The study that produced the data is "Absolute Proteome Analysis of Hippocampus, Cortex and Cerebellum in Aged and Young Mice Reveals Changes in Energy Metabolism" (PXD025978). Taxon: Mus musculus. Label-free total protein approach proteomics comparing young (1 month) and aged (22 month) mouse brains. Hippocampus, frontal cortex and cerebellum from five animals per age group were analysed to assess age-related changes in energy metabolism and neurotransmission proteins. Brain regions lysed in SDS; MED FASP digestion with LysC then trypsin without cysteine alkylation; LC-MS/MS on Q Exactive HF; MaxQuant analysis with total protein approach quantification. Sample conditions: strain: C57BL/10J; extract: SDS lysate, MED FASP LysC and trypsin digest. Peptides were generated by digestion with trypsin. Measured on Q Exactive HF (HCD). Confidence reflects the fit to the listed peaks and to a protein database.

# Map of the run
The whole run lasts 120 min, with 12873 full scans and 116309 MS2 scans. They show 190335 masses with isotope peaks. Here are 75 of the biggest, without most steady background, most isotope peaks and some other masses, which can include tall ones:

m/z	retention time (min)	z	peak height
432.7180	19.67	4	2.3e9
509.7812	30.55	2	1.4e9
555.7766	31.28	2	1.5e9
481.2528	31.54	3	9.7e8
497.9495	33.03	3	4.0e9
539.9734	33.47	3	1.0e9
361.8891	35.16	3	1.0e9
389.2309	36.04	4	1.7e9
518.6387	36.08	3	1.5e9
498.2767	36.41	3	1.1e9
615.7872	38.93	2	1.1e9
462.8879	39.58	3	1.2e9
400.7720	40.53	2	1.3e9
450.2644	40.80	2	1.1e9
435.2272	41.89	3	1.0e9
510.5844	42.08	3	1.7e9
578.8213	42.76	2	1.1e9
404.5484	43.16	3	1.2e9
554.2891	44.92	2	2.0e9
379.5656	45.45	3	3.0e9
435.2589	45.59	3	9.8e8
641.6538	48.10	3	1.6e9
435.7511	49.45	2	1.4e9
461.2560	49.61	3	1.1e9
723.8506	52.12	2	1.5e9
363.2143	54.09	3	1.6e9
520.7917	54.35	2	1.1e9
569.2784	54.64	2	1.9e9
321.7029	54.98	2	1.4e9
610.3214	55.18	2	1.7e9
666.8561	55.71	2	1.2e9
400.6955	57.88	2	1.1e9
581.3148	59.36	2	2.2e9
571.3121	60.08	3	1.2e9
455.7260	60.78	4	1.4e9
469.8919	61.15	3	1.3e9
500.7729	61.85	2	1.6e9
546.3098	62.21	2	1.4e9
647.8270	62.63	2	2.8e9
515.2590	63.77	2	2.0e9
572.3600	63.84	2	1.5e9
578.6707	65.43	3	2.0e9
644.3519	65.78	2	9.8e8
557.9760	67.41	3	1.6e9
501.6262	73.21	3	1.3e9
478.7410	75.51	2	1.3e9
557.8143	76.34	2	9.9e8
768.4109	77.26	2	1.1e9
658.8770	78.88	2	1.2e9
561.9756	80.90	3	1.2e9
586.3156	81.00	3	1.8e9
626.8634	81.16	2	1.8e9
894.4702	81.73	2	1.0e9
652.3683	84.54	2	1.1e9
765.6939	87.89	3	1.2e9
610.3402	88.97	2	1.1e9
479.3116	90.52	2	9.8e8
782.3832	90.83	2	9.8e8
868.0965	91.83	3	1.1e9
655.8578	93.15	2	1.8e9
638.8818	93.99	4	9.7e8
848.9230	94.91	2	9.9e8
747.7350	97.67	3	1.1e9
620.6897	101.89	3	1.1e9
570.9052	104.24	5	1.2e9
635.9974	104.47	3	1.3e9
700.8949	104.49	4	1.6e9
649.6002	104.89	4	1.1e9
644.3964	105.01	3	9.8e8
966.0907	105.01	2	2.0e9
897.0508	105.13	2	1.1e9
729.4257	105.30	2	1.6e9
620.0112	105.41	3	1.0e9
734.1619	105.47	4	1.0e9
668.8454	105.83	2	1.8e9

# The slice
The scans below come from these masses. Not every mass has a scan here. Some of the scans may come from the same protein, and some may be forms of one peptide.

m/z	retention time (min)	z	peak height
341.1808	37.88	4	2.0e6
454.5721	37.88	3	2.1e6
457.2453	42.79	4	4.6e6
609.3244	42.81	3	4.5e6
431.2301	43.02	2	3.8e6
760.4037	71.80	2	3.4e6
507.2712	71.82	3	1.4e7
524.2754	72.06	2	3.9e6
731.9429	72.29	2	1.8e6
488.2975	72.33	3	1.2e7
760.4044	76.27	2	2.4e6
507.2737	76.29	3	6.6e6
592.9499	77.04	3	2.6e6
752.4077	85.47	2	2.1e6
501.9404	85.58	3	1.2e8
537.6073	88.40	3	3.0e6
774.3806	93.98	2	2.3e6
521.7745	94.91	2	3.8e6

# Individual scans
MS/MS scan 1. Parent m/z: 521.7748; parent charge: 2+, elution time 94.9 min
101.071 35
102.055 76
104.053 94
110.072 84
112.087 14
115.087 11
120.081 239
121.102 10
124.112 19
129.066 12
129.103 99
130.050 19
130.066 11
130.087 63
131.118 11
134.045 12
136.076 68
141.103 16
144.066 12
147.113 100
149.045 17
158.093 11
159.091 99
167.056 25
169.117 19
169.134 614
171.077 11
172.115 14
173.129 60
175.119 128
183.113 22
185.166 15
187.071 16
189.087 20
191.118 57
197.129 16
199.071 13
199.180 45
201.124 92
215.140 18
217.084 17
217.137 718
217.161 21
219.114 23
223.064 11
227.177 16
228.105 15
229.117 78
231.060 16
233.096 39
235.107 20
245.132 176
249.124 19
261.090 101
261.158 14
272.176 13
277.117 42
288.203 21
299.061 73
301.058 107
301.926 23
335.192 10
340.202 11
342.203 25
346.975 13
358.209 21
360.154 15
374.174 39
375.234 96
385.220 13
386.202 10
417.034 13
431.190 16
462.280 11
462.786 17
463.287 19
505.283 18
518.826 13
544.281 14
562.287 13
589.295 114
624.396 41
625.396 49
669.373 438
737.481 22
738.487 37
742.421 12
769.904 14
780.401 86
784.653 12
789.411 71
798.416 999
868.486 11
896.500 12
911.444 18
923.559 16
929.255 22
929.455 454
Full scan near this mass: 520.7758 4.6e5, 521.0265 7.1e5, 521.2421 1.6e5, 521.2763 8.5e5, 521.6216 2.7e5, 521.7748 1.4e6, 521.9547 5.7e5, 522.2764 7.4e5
Assignment: IMEFFSLR
Conf.: very strong
What each peak is: 175.12 y1 +R; 288.20 y2 +L; 375.23 y3 +S; 669.37 y5 +FF; 335.19 y5++; 798.42 y6 +E; 929.46 y7 +M; 245.13 b2 +IM; 374.17 b3 +E; 158.09 y1-NH3; 358.21 y3-NH3; 505.28 y4-NH3; 780.40 y6-H2O; 911.44 y7-H2O; 217.14 a2; 173.13 internal-SL-CO; 183.11 internal-SL-H2O; 201.12 internal-SL; 233.10 internal-ME-CO; 235.11 internal-FS; 249.12 internal-EF-CO; 261.09 internal-ME; 277.12 internal-EF; 102.06 immonium E; 104.05 immonium M; 112.09 immonium R-NH3; 120.08 immonium F

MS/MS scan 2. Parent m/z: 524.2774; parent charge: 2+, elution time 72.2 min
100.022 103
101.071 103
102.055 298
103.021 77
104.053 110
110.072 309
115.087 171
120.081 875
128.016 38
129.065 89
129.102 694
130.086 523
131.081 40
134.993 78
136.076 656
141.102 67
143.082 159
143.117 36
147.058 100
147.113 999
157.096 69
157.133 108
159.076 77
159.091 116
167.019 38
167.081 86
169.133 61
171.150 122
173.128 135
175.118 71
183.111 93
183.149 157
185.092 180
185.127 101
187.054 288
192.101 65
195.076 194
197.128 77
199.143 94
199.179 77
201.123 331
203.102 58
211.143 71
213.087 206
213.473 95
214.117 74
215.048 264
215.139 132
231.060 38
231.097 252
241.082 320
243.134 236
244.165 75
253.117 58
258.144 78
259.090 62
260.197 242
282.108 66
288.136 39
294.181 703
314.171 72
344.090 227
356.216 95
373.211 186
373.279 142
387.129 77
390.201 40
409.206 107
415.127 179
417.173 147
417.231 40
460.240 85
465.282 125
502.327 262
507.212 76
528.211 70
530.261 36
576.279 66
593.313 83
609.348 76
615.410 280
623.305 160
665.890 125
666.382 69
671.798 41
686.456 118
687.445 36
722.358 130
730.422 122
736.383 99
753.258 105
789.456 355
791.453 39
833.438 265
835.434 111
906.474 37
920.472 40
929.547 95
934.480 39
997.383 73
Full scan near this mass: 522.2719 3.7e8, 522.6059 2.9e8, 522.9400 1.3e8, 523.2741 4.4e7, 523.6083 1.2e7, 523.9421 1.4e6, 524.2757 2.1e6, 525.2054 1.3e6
Assignment: EECALEIIK
Conf.: strong
What each peak is: 147.11 y1 +K; 260.20 y2 +I; 373.28 y3 +I; 502.33 y4 +E; 615.41 y5 +L; 686.46 y6 +A; 789.46 y7 +C; 259.09 b2 +EE; 129.10 y1-H2O; 130.09 y1-NH3; 241.08 b2-H2O; 344.09 b3-H2O; 415.13 b4-H2O; 528.21 b5-H2O; 102.06 a1; 231.10 a2; 288.14 internal-CAL; 314.17 internal-ALE; 356.22 internal-LEI

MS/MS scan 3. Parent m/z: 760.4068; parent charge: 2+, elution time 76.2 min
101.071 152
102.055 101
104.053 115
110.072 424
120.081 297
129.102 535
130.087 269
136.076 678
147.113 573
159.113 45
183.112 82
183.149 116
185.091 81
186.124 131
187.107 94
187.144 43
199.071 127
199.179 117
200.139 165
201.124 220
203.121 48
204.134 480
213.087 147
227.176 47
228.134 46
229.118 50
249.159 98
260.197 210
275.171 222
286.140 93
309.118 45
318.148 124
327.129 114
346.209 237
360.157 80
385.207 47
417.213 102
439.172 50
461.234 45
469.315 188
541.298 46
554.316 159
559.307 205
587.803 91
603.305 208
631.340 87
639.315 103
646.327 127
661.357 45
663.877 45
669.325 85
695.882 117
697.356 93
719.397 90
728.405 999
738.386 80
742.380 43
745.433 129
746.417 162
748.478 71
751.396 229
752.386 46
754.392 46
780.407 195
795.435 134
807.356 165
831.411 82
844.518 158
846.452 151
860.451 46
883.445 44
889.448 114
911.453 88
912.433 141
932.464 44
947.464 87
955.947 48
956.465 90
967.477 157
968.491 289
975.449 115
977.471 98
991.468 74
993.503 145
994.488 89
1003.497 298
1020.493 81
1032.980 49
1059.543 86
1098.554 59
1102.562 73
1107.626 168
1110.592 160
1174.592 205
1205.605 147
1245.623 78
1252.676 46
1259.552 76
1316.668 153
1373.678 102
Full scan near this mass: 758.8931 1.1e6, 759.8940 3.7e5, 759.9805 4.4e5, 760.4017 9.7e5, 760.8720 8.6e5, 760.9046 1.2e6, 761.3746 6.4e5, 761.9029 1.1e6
Assignment: EMRILM(+15.99)VGLDAAGK
Conf.: strong
Other possibilities: EM(+15.99)RILMVGLDAAGK (very weak)
Too few site-determining ions to place the modification firmly.
What each peak is (best match): 147.11 y1 +K; 204.13 y2 +G; 275.17 y3 +A; 346.21 y4 +A; 461.23 y5 +D; 631.34 y7 +GL; 695.88 y13++; 1174.59 b10; 587.80 b10++; 1245.62 b11 +A; 1316.67 b12 +A; 1373.68 b13 +G; 129.10 y1-H2O; 130.09 y1-NH3; 186.12 y2-H2O; 187.11 y2-NH3; 663.88 y13-CH4SO++; 1110.59 b10-CH4SO; 1252.68 b12-CH4SO; 102.06 a1; 728.41 precursor-CH4SO++; 751.40 precursor-H2O++; 286.14 internal-GLD; 385.21 internal-VGLD; 417.21 internal-LM(+15.99)VG; 104.05 immonium M

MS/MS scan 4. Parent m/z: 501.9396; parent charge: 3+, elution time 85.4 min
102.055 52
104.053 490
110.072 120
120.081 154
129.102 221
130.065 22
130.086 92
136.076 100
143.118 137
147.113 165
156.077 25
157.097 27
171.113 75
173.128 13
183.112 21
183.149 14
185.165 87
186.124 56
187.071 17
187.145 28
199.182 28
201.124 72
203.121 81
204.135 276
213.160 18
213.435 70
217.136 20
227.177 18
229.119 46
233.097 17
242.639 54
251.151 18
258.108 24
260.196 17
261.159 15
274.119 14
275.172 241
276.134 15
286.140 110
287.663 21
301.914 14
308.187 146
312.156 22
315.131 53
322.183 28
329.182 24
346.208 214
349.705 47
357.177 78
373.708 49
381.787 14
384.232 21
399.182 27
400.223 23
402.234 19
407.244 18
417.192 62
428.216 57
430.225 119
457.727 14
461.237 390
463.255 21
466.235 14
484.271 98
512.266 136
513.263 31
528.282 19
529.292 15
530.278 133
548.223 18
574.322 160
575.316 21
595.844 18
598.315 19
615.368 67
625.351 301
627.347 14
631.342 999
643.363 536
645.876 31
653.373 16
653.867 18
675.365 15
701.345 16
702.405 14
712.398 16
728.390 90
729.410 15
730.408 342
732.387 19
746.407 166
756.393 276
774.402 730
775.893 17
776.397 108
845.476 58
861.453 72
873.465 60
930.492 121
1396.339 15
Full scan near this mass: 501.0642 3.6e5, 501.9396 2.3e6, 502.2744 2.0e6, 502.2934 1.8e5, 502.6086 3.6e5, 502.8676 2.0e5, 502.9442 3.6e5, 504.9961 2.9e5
Against scan 3, the neutral mass is about 16.00 Da lighter. Recurring here: that scan's y1, y2, y3, y4, y5 and y7.
Assignment: EMRILMVGLDAAGK
Conf.: very strong
What each peak is: 147.11 y1 +K; 204.14 y2 +G; 275.17 y3 +A; 346.21 y4 +A; 461.24 y5 +D; 574.32 y6 +L; 287.66 y6++; 631.34 y7 +G; 730.41 y8 +V; 861.45 y9 +M; 417.19 b3 +EMR; 530.28 b4 +I; 643.36 b5 +L; 322.18 b5++; 774.40 b6 +M; 873.47 b7 +V; 930.49 b8 +G; 129.10 y1-H2O; 130.09 y1-NH3; 186.12 y2-H2O; 329.18 y4-NH3; 712.40 y8-H2O; 399.18 b3-H2O; 512.27 b4-H2O; 625.35 b5-H2O; 756.39 b6-H2O; 102.06 a1; 233.10 a2; 615.37 a5; 746.41 a6; 845.48 a7; 143.12 internal-GL-CO; 157.10 internal-VG; 171.11 internal-GL; 187.07 internal-DA; 199.18 internal-IL-CO; 201.12 internal-LD-CO; 227.18 internal-IL; 229.12 internal-LD; 258.11 internal-DAA; 286.14 internal-GLD; 315.13 internal-DAAG; 357.18 internal-GLDA; 104.05 immonium M

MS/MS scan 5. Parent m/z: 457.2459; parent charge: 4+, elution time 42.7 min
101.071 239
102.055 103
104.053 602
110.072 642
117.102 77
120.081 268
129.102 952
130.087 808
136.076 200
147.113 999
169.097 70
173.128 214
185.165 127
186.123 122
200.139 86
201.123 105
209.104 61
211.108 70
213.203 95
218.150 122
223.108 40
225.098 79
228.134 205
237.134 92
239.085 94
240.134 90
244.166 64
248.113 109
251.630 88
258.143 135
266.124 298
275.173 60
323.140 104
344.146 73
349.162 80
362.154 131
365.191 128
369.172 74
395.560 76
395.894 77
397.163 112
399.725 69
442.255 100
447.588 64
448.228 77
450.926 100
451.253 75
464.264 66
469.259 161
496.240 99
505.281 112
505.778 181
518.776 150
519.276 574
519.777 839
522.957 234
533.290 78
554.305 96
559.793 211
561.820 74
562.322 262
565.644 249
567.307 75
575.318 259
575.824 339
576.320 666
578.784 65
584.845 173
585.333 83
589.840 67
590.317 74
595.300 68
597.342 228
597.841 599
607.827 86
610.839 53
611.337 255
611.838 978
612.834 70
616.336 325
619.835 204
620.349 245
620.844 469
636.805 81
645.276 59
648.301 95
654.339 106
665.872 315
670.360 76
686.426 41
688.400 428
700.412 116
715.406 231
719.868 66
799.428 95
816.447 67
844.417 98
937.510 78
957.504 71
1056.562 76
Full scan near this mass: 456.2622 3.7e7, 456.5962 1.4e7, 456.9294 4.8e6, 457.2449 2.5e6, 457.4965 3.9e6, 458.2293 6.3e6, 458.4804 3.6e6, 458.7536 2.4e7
Assignment: MGAHVVLTARSEEGLQK
Conf.: very strong
What each peak is: 147.11 y1 +K; 275.17 y2 +Q; 559.79 y10++; 616.34 y11++ +L; 665.87 y12++ +V; 715.41 y13++ +V; 522.96 y14+++ +H; 565.64 y16+++ +GA; 397.16 b4; 496.24 b5 +V; 595.30 b6 +V; 719.87 b14++; 129.10 y1-H2O; 130.09 y1-NH3; 258.14 y2-NH3; 607.83 y11-NH3++; 369.17 a4; 567.31 a6; 266.12 internal-GAH; 365.19 internal-GAHV; 101.07 immonium Q; 102.06 immonium E; 104.05 immonium M; 110.07 immonium H

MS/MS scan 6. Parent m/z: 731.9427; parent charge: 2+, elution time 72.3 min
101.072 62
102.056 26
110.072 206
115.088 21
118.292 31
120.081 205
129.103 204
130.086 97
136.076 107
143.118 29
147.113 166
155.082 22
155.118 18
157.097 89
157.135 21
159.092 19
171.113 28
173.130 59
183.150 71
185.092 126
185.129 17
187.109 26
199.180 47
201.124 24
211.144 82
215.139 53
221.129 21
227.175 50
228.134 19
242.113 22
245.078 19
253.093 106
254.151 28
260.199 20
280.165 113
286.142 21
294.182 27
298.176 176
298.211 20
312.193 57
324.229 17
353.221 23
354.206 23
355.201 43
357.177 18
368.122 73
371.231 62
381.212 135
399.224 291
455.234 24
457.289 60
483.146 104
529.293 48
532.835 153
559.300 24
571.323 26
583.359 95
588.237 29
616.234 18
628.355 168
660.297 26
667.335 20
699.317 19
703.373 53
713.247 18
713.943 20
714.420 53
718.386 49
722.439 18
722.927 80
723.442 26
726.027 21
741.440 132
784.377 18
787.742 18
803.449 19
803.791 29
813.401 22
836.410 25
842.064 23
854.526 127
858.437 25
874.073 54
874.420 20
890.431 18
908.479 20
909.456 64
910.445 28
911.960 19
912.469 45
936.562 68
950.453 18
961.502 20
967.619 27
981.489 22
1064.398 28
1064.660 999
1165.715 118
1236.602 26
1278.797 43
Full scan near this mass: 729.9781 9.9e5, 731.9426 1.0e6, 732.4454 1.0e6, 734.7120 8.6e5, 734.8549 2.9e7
Assignment: SPLTPILLGNPGRK
Conf.: very strong
What each peak is: 147.11 y1 +K; 457.29 y4 +PGR; 628.36 y6 +GN; 741.44 y7 +L; 854.53 y8 +L; 967.62 y9 +I; 1064.66 y10 +P; 532.84 y10++; 1165.72 y11 +T; 583.36 y11++; 1278.80 y12 +L; 185.09 b2 +SP; 298.18 b3 +L; 399.22 b4 +T; 722.44 b7 +PIL; 129.10 y1-H2O; 130.09 y1-NH3; 280.17 b3-H2O; 381.21 b4-H2O; 157.10 a2; 371.23 a4; 722.93 precursor-H2O++; 143.12 internal-LG-CO; 155.08 internal-PG; 171.11 internal-LG; 183.15 internal-PL-CO; 199.18 internal-IL-CO; 211.14 internal-PL; 215.14 internal-LT; 227.18 internal-IL; 294.18 internal-PLT-H2O; 312.19 internal-PLT; 324.23 internal-PIL

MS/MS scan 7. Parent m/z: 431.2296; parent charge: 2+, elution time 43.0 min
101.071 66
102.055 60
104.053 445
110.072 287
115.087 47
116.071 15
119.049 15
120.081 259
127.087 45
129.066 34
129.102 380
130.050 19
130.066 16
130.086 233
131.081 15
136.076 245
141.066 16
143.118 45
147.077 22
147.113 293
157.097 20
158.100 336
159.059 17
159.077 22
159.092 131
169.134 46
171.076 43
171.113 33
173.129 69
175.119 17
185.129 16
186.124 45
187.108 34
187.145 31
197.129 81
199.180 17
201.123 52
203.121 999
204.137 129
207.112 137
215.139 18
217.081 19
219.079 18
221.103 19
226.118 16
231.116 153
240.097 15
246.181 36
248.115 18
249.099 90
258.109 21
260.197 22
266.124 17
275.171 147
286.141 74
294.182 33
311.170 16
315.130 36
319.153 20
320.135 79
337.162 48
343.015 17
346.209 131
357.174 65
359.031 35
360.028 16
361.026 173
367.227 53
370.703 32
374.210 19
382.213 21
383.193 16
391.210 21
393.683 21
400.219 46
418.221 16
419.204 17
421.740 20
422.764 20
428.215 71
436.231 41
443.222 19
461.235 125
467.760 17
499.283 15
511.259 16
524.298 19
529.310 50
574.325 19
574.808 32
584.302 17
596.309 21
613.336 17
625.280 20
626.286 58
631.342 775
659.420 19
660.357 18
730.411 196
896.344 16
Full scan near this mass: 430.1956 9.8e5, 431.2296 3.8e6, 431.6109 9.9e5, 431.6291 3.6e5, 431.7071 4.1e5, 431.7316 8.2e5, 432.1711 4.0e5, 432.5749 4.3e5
Relative to scan 4, the neutral mass is about 642.35 Da lighter. The peaks in common include that scan's y1, y2, y3, y4, y5, y6, y7 and y8. Moved by the same mass: that scan's b7 to 231.12 (b2 here).
Assignment: MVGLDAAGK
Conf.: very strong
What each peak is: 147.11 y1 +K; 204.14 y2 +G; 275.17 y3 +A; 346.21 y4 +A; 461.24 y5 +D; 574.33 y6 +L; 631.34 y7 +G; 730.41 y8 +V; 231.12 b2 +MV; 129.10 y1-H2O; 130.09 y1-NH3; 186.12 y2-H2O; 187.11 y2-NH3; 443.22 y5-H2O; 613.34 y7-H2O; 203.12 a2; 101.07 internal-AG-CO; 129.07 internal-AG; 143.12 internal-GL-CO; 157.10 internal-VG; 171.11 internal-GL; 258.11 internal-DAA; 286.14 internal-GLD; 315.13 internal-DAAG; 357.17 internal-GLDA; 104.05 immonium M

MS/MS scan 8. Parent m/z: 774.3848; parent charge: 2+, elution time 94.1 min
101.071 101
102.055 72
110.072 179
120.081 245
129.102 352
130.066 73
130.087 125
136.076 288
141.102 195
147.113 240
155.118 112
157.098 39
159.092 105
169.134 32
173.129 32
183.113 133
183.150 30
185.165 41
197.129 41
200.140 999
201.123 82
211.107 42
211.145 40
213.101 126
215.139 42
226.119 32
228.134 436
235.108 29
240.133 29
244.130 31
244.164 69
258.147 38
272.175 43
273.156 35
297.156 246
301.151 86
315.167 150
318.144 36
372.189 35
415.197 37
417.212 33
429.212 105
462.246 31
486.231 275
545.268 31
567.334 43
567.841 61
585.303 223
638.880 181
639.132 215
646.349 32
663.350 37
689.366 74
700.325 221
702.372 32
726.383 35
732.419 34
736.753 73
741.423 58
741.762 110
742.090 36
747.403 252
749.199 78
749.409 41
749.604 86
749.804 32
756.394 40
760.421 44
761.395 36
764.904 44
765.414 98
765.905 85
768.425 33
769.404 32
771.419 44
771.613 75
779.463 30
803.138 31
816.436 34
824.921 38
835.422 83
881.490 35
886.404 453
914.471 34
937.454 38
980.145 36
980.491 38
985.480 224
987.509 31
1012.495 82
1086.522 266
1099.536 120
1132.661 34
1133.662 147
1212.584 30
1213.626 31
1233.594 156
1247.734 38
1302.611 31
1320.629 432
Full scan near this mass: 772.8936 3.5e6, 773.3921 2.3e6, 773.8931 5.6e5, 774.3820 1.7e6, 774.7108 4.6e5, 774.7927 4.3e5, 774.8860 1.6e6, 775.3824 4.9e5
Assignment: NISFTVWDVGGQD(-18.01)K
Conf.: strong
What each peak is: 147.11 y1 +K; 244.13 y2 +D(-18.01); 372.19 y3 +Q; 429.21 y4 +G; 486.23 y5 +G; 585.30 y6 +V; 700.33 y7 +D; 886.40 y8 +W; 985.48 y9 +V; 1086.52 y10 +T; 1233.59 y11 +F; 1320.63 y12 +S; 228.13 b2 +NI; 315.17 b3 +S; 129.10 y1-H2O; 130.09 y1-NH3; 226.12 y2-H2O; 1302.61 y12-H2O; 211.11 b2-NH3; 297.16 b3-H2O; 545.27 b5-H2O; 200.14 a2; 157.10 internal-VG; 173.13 internal-IS-CO; 183.11 internal-IS-H2O; 201.12 internal-IS; 235.11 internal-SF; 101.07 immonium Q; 120.08 immonium F; 159.09 immonium W

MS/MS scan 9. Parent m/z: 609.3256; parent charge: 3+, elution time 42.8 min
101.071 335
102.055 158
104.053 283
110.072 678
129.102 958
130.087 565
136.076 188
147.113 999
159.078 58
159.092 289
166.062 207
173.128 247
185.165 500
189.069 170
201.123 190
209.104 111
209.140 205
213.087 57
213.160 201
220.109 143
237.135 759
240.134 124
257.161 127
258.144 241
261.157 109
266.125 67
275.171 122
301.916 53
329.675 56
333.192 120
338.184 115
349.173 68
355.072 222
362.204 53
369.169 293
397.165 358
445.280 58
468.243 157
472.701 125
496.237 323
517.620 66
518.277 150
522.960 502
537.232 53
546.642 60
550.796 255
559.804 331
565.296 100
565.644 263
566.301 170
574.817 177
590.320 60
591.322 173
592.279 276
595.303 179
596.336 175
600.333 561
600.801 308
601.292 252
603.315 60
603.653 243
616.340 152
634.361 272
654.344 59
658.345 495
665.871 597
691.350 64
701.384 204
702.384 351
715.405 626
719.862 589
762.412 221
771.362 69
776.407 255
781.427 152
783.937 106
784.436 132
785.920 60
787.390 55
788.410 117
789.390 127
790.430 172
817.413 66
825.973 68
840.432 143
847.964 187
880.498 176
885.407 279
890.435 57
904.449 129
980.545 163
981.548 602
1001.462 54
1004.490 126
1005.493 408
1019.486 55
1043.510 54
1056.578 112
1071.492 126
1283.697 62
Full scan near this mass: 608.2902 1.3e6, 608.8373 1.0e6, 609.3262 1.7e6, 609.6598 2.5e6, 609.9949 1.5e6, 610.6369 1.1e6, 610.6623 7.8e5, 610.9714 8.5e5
The same neutral mass as scan 5, in a different charge state and at about the same time. The peaks in common include that scan's b14++, y1, y2, y11++, y12++, y13++, y14+++ and y16+++.
Assignment: MGAHVVLTARSEEGLQK
Conf.: very strong
What each peak is: 147.11 y1 +K; 275.17 y2 +Q; 445.28 y4 +GL; 616.34 y11++; 665.87 y12++ +V; 715.41 y13++ +V; 783.94 y14++ +H; 522.96 y14+++; 546.64 y15+++ +A; 847.96 y16++ +G; 565.64 y16+++; 189.07 b2 +MG; 397.17 b4 +AH; 496.24 b5 +V; 595.30 b6 +V; 691.35 b13++; 719.86 b14++ +G; 776.41 b15++ +L; 840.43 b16++ +Q; 129.10 y1-H2O; 130.09 y1-NH3; 257.16 y2-H2O; 258.14 y2-NH3; 550.80 y10-H2O++; 369.17 a4; 468.24 a5; 603.32 precursor-H2O+++; 603.65 precursor-NH3+++; 266.13 internal-GAH; 101.07 immonium Q; 102.06 immonium E; 104.05 immonium M; 110.07 immonium H; 784.44 y14++ iso1

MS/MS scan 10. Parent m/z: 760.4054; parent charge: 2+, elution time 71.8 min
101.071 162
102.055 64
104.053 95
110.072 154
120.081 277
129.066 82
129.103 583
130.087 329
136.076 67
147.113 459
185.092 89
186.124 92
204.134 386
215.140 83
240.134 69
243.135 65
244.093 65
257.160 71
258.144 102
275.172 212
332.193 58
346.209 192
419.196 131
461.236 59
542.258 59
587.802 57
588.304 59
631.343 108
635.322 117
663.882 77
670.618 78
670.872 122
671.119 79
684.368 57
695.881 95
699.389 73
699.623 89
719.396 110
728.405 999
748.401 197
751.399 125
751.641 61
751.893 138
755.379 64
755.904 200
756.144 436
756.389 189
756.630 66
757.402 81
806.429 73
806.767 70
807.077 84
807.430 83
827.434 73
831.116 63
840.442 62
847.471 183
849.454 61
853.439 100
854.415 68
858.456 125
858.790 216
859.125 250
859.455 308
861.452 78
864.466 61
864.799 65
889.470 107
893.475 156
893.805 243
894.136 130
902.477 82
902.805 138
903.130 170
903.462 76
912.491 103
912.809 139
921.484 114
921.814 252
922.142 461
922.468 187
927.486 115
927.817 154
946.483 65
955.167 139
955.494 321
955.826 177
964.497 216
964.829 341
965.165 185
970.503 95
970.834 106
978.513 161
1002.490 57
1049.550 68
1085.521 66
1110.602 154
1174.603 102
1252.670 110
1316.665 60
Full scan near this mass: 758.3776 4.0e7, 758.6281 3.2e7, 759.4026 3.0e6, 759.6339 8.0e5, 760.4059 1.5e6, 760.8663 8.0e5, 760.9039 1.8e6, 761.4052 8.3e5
Same precursor as scan 3, but 4 min earlier. A modification may sit on another residue here, which would move the fragments between the two sites. Shared peaks include that scan's b12, y1, y2, y3, y4, y5, y7 and y13++.
Assignment: EM(+15.99)RILMVGLDAAGK
Conf.: weak
Other possibilities: EMRILM(+15.99)VGLDAAGK (very weak)
Too few site-determining ions to place the modification firmly.
What each peak is (best match): 147.11 y1 +K; 204.13 y2 +G; 275.17 y3 +A; 346.21 y4 +A; 461.24 y5 +D; 631.34 y7 +GL; 861.45 y9 +MV; 695.88 y13++; 889.47 b7; 946.48 b8 +G; 1174.60 b10 +LD; 587.80 b10++; 1316.67 b12 +AA; 129.10 y1-H2O; 130.09 y1-NH3; 186.12 y2-H2O; 257.16 y3-H2O; 258.14 y3-NH3; 663.88 y13-CH4SO++; 1110.60 b10-CH4SO; 1252.67 b12-CH4SO; 102.06 a1; 728.41 precursor-CH4SO++; 751.40 precursor-H2O++; 751.89 precursor-NH3++; 104.05 immonium M; 588.30 b10++ iso1

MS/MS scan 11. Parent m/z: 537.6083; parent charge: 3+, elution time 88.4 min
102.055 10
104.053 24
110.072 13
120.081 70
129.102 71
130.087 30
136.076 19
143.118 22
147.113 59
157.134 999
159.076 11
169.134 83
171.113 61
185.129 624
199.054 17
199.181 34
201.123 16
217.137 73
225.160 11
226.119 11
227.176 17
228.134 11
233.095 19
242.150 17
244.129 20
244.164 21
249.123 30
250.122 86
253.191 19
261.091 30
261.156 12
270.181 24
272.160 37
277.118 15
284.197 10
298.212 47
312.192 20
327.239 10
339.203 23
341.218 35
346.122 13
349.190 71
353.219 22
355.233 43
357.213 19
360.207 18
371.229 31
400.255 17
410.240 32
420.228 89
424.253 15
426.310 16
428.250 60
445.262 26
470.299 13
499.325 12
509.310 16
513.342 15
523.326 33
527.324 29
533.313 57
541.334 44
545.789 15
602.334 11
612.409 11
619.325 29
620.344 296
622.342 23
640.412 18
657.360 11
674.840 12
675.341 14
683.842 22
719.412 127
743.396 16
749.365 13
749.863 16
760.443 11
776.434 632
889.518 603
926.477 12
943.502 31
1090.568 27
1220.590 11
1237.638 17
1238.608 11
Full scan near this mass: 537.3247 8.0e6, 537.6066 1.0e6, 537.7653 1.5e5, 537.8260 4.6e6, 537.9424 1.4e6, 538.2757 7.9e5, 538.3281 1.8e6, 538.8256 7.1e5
Relative to scan 1, this peptide measures about 568.27 Da heavier. Shifted by that mass, divided by the ion's charge: scan 1's y3 to 943.50 (y7 here), y5 to 1237.64 (y9 here), y5++ to 619.33 (y9++ here).
Assignment: IMEFFSLRYYNK
Conf.: strong
What each peak is: 147.11 y1 +K; 261.16 y2 +N; 943.50 y7; 1090.57 y8 +F; 545.79 y8++; 1237.64 y9 +F; 619.33 y9++; 683.84 y10++ +E; 749.37 y11++ +M; 129.10 y1-H2O; 130.09 y1-NH3; 244.13 y2-NH3; 420.23 y6-NH3++; 926.48 y7-NH3; 674.84 y10-H2O++; 217.14 a2; 102.06 immonium E; 104.05 immonium M; 120.08 immonium F; 136.08 immonium Y; 675.34 y10-H2O++ iso1; 749.86 y11++ iso1

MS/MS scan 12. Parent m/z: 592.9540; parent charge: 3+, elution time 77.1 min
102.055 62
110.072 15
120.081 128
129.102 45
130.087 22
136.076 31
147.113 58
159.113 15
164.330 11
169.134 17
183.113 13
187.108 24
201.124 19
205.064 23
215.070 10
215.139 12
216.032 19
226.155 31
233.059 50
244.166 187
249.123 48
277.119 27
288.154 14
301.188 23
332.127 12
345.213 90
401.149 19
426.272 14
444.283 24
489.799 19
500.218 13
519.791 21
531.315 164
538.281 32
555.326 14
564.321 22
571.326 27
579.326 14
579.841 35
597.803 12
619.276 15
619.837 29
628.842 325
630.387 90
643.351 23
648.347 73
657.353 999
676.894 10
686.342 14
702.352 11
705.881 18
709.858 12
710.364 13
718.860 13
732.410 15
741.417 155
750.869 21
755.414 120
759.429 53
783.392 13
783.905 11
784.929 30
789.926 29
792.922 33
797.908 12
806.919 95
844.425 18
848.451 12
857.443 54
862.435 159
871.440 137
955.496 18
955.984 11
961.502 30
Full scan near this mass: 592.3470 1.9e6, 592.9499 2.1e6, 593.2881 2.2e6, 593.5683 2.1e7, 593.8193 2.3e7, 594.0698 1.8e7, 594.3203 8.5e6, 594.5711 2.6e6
Assignment: no confident match

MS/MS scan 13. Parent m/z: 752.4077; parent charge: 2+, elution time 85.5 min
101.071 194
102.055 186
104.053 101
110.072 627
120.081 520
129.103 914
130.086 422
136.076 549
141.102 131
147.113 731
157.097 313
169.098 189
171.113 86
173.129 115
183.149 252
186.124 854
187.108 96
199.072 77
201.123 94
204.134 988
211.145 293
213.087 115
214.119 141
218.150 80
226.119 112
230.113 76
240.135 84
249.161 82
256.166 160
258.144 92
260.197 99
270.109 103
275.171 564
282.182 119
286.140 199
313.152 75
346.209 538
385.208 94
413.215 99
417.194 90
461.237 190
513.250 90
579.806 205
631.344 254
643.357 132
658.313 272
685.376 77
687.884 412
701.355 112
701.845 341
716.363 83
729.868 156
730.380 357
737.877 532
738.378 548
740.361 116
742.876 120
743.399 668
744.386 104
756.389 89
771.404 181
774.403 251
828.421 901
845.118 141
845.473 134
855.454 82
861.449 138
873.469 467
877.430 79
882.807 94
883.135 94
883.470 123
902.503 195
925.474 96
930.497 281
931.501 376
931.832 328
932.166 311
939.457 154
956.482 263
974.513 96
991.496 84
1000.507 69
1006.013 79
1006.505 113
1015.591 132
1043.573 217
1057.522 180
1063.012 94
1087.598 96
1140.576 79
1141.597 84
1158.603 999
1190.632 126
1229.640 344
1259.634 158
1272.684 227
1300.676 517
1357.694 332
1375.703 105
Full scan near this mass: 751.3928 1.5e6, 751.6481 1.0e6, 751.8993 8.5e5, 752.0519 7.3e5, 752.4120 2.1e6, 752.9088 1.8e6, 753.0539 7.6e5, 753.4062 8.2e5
Same neutral mass as scan 4, at another charge and at about the same time. Recurring here: that scan's b8, y1, y2, y3, y4, y5, y7 and y9.
Assignment: EMRILMVGLDAAGK
Conf.: very strong
What each peak is: 147.11 y1 +K; 204.13 y2 +G; 275.17 y3 +A; 346.21 y4 +A; 461.24 y5 +D; 631.34 y7 +GL; 861.45 y9 +MV; 687.88 y13++; 417.19 b3 +EMR; 643.36 b5 +IL; 774.40 b6 +M; 873.47 b7 +V; 930.50 b8 +G; 1043.57 b9 +L; 1158.60 b10 +D; 579.81 b10++; 1229.64 b11 +A; 1300.68 b12 +A; 1357.69 b13 +G; 129.10 y1-H2O; 130.09 y1-NH3; 186.12 y2-H2O; 187.11 y2-NH3; 258.14 y3-NH3; 513.25 b4-NH3; 756.39 b6-H2O; 855.45 b7-H2O; 102.06 a1; 845.47 a7; 1272.68 a12; 743.40 precursor-H2O++; 157.10 internal-VG; 171.11 internal-GL; 286.14 internal-GLD; 385.21 internal-VGLD; 104.05 immonium M

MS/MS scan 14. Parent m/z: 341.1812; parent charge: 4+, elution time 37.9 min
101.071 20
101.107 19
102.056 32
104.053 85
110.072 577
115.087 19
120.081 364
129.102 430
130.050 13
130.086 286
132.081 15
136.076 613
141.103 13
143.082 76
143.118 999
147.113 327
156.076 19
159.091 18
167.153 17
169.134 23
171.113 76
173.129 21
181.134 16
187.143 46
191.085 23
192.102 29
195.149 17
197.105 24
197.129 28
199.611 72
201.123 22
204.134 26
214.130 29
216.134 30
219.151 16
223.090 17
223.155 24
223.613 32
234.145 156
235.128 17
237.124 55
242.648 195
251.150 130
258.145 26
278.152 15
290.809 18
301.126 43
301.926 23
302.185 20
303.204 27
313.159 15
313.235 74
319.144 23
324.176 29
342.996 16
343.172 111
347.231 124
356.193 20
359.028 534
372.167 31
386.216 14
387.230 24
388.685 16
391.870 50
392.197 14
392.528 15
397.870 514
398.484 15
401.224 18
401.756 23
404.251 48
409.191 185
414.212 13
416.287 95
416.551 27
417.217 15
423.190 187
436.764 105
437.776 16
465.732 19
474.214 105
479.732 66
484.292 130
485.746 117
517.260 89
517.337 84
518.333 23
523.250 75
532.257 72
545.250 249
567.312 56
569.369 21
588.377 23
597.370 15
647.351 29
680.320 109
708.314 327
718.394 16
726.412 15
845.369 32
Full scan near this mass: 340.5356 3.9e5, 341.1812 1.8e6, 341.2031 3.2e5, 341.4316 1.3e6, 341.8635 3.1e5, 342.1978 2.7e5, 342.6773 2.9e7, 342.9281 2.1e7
Assignment: GIGREMAYHLSK
Conf.: very strong
What each peak is: 147.11 y1 +K; 234.15 y2 +S; 347.23 y3 +L; 484.29 y4 +H; 242.65 y4++; 647.35 y5 +Y; 324.18 y5++; 718.39 y6 +A; 397.87 y10+++; 171.11 b2 +GI; 129.10 y1-H2O; 130.09 y1-NH3; 216.13 y2-H2O; 143.12 a2; 173.13 internal-LS-CO; 201.12 internal-LS; 214.13 internal-GR; 223.16 internal-HL-CO; 251.15 internal-HL; 343.17 internal-GRE; 372.17 internal-AYH; 414.21 internal-YHL; 474.21 internal-GREM; 101.11 immonium K; 102.06 immonium E; 104.05 immonium M; 110.07 immonium H; 136.08 immonium Y

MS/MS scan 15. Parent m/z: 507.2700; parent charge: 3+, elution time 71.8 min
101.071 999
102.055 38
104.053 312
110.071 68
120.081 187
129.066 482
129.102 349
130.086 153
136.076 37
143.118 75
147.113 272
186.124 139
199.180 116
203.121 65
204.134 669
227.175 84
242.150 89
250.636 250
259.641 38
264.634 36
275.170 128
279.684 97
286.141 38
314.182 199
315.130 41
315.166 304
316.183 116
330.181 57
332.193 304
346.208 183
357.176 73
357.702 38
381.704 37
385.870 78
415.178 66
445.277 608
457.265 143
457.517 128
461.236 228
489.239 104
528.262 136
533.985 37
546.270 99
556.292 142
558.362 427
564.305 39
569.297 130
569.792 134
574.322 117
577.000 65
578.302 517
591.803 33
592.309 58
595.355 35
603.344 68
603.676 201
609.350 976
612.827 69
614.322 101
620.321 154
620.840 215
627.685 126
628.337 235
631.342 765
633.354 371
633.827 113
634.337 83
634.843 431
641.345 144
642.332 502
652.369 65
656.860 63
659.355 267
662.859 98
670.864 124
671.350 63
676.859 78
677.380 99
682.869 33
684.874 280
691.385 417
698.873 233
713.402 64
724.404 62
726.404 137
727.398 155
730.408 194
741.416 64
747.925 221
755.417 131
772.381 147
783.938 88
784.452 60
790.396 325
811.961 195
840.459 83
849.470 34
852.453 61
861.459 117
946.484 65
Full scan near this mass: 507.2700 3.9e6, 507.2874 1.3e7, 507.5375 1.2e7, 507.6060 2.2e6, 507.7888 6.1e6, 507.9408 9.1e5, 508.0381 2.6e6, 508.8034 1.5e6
Same neutral mass as scan 3, in a different charge state, but 4 min earlier. A modification may sit on another residue here, which would move the fragments between the two sites. Recurring here: scan 3's y1, y2, y3, y4, y5 and y7.
Assignment: EM(+15.99)RILMVGLDAAGK
Conf.: very strong
What each peak is: 147.11 y1 +K; 204.13 y2 +G; 275.17 y3 +A; 346.21 y4 +A; 461.24 y5 +D; 574.32 y6 +L; 631.34 y7 +G; 730.41 y8 +V; 546.27 b4; 659.36 b5 +L; 330.18 b5++; 790.40 b6 +M; 946.48 b8 +VG; 129.10 y1-H2O; 130.09 y1-NH3; 186.12 y2-H2O; 415.18 b3-H2O; 528.26 b4-H2O; 264.63 b4-H2O++; 595.36 b5-CH4SO; 641.35 b5-H2O; 642.33 b5-NH3; 772.38 b6-H2O; 102.06 a1; 286.14 internal-GLD; 315.13 internal-DAAG; 357.18 internal-GLDA; 104.05 immonium M

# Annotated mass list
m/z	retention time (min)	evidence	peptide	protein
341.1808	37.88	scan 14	GIGREMAYHLSK	Hsd11b1
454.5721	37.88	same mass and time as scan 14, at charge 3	GIGREMAYHLSK	Hsd11b1
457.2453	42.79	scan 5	MGAHVVLTARSEEGLQK	Hsd11b1
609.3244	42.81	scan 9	MGAHVVLTARSEEGLQK	Hsd11b1
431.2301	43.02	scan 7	MVGLDAAGK	Arf1 (or a close relative)
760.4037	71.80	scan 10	EM(+15.99)RILMVGLDAAGK (site uncertain)	Arf1 (or a close relative)
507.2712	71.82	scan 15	EM(+15.99)RILMVGLDAAGK	Arf1 (or a close relative)
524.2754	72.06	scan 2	EECALEIIK	Hsd11b1
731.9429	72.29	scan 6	SPLTPILLGNPGRK	Hsd11b1
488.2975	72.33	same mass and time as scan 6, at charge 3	SPLTPILLGNPGRK	Hsd11b1
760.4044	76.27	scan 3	EMRILM(+15.99)VGLDAAGK (site uncertain)	Arf1 (or a close relative)
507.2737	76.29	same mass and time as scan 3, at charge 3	EMRILM(+15.99)VGLDAAGK (site uncertain)	Arf1 (or a close relative)
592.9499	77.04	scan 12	no label	-
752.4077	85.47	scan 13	EMRILMVGLDAAGK	Arf1 (or a close relative)
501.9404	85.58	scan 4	EMRILMVGLDAAGK	Arf1 (or a close relative)
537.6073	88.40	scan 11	IMEFFSLRYYNK	Hsd11b1
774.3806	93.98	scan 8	NISFTVWDVGGQD(-18.01)K	Arf1 (or a close relative)
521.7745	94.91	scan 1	IMEFFSLR	Hsd11b1

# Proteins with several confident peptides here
- Scans 1, 2, 5, 6, 9, 11 and 14: 6 peptides of 11-beta-hydroxysteroid dehydrogenase 1 (Hsd11b1, P50172). These scans cover residues 45-73, 239-247 and 261-286 of its 292 residues.
- Scans 3, 4, 7, 8, 10, 13 and 15: 3 peptides of ADP-ribosylation factor 1 (Arf1, P84078). These scans cover residues 17-30 and 60-73 of its 181 residues. Each could also come from a close relative.